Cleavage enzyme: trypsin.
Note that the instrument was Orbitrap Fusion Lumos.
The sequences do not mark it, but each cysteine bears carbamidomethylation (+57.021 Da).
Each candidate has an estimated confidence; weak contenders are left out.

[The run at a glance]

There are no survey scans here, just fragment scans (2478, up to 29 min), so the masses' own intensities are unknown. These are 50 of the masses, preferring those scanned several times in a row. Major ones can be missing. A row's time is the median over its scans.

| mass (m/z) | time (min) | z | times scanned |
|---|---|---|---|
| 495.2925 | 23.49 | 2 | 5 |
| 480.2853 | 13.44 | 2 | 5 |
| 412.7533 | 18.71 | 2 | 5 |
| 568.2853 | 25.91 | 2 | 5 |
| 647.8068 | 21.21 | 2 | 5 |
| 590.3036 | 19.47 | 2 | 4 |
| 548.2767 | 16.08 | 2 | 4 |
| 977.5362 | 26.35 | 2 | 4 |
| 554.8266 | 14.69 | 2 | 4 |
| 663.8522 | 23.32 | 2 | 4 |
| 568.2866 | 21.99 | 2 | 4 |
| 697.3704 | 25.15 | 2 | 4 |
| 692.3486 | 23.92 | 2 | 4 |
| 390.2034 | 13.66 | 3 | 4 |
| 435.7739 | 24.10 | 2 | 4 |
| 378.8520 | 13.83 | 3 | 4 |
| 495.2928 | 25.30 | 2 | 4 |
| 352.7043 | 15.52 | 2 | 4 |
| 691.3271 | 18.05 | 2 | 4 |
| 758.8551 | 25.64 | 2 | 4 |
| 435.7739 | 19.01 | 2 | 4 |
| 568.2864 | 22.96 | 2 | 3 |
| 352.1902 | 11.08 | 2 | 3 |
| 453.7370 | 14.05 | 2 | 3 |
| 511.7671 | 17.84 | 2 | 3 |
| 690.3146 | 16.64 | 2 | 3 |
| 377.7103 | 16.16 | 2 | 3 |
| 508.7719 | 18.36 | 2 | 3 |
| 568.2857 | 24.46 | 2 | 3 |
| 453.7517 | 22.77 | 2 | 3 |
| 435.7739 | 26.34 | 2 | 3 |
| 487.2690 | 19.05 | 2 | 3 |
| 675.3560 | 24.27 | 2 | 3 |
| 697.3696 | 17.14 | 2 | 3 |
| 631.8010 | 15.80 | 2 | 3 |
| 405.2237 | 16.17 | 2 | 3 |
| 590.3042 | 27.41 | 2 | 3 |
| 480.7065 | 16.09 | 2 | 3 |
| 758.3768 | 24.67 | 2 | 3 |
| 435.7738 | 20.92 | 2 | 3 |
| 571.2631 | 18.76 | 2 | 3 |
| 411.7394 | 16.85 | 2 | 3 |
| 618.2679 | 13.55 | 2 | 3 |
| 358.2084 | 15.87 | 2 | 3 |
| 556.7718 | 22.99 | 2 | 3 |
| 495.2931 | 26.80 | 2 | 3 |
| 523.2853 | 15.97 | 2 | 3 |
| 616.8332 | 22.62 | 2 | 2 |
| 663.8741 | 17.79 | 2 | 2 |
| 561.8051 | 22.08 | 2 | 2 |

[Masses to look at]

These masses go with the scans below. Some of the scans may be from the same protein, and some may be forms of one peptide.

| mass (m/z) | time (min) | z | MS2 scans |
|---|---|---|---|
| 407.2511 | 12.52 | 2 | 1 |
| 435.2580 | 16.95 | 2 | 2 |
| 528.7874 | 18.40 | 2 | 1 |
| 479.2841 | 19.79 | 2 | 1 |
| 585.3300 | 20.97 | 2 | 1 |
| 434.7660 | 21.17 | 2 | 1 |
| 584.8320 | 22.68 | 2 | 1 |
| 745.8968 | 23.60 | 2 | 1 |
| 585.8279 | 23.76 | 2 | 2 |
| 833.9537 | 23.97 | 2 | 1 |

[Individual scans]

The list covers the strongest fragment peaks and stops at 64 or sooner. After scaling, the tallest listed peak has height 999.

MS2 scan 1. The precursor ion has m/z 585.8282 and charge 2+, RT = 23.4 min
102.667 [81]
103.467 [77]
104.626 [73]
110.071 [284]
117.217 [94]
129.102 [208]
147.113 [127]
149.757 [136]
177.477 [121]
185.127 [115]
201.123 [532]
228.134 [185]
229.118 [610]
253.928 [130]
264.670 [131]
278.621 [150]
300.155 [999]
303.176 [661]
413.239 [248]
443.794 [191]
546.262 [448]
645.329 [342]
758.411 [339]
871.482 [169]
Fragment assignments:
  303.176 y2 +QR
  546.262 y5 +GAD
  645.329 y6 +V
  758.411 y7 +L
  229.118 b2 +DL
  300.155 b3 +A
  413.239 b4 +L
  201.123 a2
  185.127 int(LA)
  228.134 int(VGA)
Candidates: {"DLALLVGADQR": "secure, 99%"}

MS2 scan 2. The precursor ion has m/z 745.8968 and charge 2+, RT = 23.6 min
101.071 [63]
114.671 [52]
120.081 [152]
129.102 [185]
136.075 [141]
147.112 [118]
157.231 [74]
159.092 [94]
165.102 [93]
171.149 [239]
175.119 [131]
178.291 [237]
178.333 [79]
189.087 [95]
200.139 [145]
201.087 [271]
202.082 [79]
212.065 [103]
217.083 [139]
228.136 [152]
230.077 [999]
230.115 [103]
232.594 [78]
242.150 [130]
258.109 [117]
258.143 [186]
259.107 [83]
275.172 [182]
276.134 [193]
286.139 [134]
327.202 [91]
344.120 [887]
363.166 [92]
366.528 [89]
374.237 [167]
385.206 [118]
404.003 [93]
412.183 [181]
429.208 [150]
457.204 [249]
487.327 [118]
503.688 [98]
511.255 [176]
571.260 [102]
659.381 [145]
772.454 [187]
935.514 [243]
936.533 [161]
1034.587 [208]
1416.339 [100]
Fragment assignments:
  147.112 y1 +K
  275.172 y2 +Q
  374.237 y3 +V
  487.327 y4 +L
  659.381 y6 +GD
  772.454 y7 +I
  935.514 y8 +Y
  1034.587 y9 +V
  230.077 b2 +ND
  344.120 b3 +N
  457.204 b4 +I
  129.102 y1-H2O
  258.143 y2-NH3
  212.065 b2-H2O
  202.082 a2
  429.208 a4
  200.139 int(NI-CO)
  228.136 int(NI)
  286.139 int(IGD)
  327.202 int(NIV)
  385.206 int(GDLV)
  101.071 imm. Q
  136.075 imm. Y
Candidates: {"NDNIVYIGDLVQK": "secure, 99%"}

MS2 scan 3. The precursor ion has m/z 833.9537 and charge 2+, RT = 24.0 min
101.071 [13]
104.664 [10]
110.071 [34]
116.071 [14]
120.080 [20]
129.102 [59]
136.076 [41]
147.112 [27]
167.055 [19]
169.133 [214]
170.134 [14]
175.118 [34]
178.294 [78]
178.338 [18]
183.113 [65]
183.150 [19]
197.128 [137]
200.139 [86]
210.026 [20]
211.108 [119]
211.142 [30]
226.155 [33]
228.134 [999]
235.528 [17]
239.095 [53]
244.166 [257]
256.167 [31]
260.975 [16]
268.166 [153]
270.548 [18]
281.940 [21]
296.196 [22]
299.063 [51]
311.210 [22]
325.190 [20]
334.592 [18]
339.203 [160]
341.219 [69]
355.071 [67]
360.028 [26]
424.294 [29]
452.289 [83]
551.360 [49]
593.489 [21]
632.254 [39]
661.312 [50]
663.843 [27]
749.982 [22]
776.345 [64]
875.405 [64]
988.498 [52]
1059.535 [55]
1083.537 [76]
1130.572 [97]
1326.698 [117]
Fragment assignments:
  147.112 y1 +K
  244.166 y2 +P
  661.312 y6
  776.345 y7 +D
  875.405 y8 +V
  988.498 y9 +I
  1059.535 y10 +A
  1130.572 y11 +A
  1326.698 y13 +PV
  663.843 y13²⁺
  228.134 b2 +LN
  341.219 b3 +I
  129.102 y1-H2O
  226.155 y2-H2O
  211.108 b2-NH3
  200.139 a2
  169.133 int(PV-CO)
  197.128 int(PV)
  256.167 int(AAI)
  268.166 int(PVA)
  325.190 int(NIP)
  339.203 int(PVAA)
  452.289 int(PVAAI)
Candidates: {"LNIPVAAIVDTNSDPK": "secure, 99%"}

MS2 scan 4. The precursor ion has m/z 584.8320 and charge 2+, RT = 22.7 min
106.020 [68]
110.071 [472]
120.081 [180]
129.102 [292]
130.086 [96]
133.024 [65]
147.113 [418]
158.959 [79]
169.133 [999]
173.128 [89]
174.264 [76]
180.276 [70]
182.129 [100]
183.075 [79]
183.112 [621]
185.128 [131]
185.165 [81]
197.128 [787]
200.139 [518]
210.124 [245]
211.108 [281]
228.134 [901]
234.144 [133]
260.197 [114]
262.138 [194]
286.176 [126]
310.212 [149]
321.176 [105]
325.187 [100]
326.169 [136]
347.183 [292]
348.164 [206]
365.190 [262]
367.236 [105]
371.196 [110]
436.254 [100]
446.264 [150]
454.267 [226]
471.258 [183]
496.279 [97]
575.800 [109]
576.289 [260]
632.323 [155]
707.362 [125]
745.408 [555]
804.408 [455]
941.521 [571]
Fragment assignments:
  147.113 y1 +K
  262.138 y2 +D
  446.264 y4 +AL
  632.323 y6 +AD
  745.408 y7 +L
  941.521 y9 +PV
  228.134 b2 +IN
  325.187 b3 +P
  129.102 y1-H2O
  130.086 y1-NH3
  210.124 b2-H2O
  211.108 b2-NH3
  200.139 a2
  310.212 int(PVL)
  496.279 int(PVLAD)
Candidates: {"INPVLADALDK": "secure, 99%"}

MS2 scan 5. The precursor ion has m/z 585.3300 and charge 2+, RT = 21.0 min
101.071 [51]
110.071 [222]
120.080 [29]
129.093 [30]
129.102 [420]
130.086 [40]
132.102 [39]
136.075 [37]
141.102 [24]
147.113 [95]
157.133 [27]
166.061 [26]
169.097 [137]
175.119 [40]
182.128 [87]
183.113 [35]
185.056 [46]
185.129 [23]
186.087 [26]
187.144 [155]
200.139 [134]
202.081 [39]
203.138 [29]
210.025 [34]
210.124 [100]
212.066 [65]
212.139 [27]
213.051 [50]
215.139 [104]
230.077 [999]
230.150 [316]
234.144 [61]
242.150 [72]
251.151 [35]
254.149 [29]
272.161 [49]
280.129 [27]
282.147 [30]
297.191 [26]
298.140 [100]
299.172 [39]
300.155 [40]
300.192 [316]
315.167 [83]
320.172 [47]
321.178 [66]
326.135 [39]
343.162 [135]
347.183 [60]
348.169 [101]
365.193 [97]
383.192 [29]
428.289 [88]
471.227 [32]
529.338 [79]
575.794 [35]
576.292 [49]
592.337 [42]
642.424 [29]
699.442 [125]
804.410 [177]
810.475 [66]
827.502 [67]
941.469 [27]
Fragment assignments:
  147.113 y1 +K
  234.144 y2 +S
  642.424 y6
  699.442 y7 +G
  827.502 y8 +Q
  343.162 b3 +ENV
  471.227 b4 +Q
  129.102 y1-H2O
  130.086 y1-NH3
  810.475 y8-NH3
  326.135 b3-NH3
  315.167 a3
  101.071 imm. Q
Candidates: {"ENVQGVVIPSK": "probable, 90%"}

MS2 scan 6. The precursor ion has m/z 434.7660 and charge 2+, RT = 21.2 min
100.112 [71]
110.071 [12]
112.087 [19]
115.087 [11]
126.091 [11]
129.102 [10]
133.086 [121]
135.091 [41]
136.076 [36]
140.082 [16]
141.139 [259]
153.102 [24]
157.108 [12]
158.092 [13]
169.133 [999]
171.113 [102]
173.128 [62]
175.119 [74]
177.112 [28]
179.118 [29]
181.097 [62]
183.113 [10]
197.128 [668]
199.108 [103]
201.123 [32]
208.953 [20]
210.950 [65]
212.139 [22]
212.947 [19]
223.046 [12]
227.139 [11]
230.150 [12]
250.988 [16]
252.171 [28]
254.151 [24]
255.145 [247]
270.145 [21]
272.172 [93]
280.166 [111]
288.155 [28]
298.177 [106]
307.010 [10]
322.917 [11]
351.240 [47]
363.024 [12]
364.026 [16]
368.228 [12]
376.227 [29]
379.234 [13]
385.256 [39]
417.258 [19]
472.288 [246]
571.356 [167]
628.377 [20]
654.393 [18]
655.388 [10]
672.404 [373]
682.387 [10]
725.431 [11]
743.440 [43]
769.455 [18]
Fragment assignments:
  175.119 y1 +R
  272.172 y2 +P
  472.288 y4 +IS
  571.356 y5 +V
  672.404 y6 +T
  769.455 y7 +P
  197.128 b2 +VP
  298.177 b3 +T
  157.108 y1-H2O
  158.092 y1-NH3
  255.145 y2-NH3
  654.393 y6-H2O
  376.227 y7-H2O²⁺
  179.118 b2-H2O
  280.166 b3-H2O
  379.234 b4-H2O
  169.133 a2
  171.113 int(PT-CO)
  173.128 int(TV-CO)
  181.097 int(PT-H2O)
  183.113 int(TV-H2O)
  199.108 int(PT)
  201.123 int(TV)
  112.087 imm. R-NH3
Candidates: {"VPTVISPR": "uncertain, 45%", "VPVTISPR": "outside chance, 25%", "something else": "outside chance, 30%"}
The order of two neighbouring residues is in doubt.

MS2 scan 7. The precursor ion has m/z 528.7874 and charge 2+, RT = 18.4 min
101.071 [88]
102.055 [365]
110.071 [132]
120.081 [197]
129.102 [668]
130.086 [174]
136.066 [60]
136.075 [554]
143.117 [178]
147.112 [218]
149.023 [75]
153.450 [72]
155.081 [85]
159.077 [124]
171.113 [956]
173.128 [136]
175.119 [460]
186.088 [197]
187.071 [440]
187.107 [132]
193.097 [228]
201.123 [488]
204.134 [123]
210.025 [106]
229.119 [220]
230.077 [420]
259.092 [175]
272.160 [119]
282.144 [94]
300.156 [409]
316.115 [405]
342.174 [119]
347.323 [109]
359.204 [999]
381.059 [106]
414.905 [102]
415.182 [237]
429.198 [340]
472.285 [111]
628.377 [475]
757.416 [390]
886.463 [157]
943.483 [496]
Fragment assignments:
  175.119 y1 +R
  359.204 y3 +PS
  472.285 y4 +L
  628.377 y6 +VG
  757.416 y7 +E
  886.463 y8 +E
  943.483 y9 +G
  171.113 b2 +IG
  300.156 b3 +E
  429.198 b4 +E
  342.174 y3-NH3
  282.144 b3-H2O
  143.117 a2
  272.160 a3
  159.077 int(GE-CO)
  187.071 int(GE)
  201.123 int(EV-CO)
  229.119 int(EV)
  259.092 int(EE)
  316.115 int(GEE)
  415.182 int(GEEV)
  102.055 imm. E
Candidates: {"IGEEVGLPSR": "secure, 99%"}

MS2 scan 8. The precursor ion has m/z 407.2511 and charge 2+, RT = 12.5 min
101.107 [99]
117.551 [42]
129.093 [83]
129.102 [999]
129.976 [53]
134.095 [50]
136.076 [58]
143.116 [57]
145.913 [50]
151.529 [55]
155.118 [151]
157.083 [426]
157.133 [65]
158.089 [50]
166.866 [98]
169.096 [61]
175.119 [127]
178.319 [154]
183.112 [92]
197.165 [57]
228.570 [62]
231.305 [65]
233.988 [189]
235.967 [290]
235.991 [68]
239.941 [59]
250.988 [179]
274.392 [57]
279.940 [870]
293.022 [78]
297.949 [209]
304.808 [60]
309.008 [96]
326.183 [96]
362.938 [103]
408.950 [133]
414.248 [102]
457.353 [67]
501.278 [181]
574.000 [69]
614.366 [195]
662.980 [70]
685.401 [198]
Fragment assignments:
  175.119 y1 +R
  414.248 y4 +APA
  501.278 y5 +S
  614.366 y6 +L
  685.401 y7 +A
  158.089 y1-NH3
  326.183 y3-NH3
  183.112 b2-NH3
  101.107 a1
Candidates: {"KALSAPAR": "probable, 95%"}

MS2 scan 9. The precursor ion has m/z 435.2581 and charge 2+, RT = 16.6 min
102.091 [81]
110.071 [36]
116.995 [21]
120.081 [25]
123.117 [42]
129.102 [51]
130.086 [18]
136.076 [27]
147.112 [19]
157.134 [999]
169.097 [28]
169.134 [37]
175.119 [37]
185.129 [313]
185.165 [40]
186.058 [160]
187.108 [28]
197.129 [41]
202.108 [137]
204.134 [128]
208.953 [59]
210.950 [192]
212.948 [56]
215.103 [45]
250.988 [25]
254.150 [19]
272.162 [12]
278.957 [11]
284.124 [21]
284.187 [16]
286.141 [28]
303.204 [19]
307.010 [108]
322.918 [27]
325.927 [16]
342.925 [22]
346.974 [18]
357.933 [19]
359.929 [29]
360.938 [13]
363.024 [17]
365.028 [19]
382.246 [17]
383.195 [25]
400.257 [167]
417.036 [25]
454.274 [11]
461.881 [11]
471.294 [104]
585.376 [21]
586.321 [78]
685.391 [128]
Fragment assignments:
  147.112 y1 +K
  204.134 y2 +G
  303.204 y3 +V
  400.257 y4 +P
  471.294 y5 +A
  586.321 y6 +D
  685.391 y7 +V
  185.129 b2 +AI
  129.102 y1-H2O
  130.086 y1-NH3
  187.108 y2-NH3
  382.246 y4-H2O
  157.134 a2
  169.097 int(AP)
  169.134 int(PV-CO)
  197.129 int(PV)
  215.103 int(VD)
  254.150 int(PVG)
  284.124 int(DAP)
  286.141 int(VDA)
  383.195 int(VDAP)
Candidates: {"AIVDAPVGK": "secure, 99%"}

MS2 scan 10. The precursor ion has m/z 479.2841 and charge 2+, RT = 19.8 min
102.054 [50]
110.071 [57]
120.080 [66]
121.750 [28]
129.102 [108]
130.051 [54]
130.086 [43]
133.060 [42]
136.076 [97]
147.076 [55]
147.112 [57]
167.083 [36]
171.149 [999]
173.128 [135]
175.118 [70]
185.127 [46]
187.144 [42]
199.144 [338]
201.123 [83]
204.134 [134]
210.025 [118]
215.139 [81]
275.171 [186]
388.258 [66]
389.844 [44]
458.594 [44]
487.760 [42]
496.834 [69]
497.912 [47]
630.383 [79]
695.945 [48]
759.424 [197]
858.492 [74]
Fragment assignments:
  147.112 y1 +K
  204.134 y2 +G
  275.171 y3 +A
  388.258 y4 +L
  630.383 y6 +IE
  759.424 y7 +E
  858.492 y8 +V
  199.144 b2 +VV
  129.102 y1-H2O
  130.086 y1-NH3
  171.149 a2
  185.127 int(LA)
  102.054 imm. E
Candidates: {"VVEIELAGK": "secure, 99%"}

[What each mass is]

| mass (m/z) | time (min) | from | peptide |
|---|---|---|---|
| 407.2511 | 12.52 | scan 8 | KALSAPAR |
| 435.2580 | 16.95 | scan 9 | AIVDAPVGK |
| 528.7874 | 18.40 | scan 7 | IGEEVGLPSR |
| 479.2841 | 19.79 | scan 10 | VVEIELAGK |
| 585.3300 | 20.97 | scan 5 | ENVQGVVIPSK |
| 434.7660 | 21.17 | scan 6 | VPTVISPR (only a guess) |
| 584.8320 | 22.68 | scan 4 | INPVLADALDK |
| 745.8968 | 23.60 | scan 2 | NDNIVYIGDLVQK |
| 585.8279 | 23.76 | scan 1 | DLALLVGADQR |
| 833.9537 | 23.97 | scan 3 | LNIPVAAIVDTNSDPK |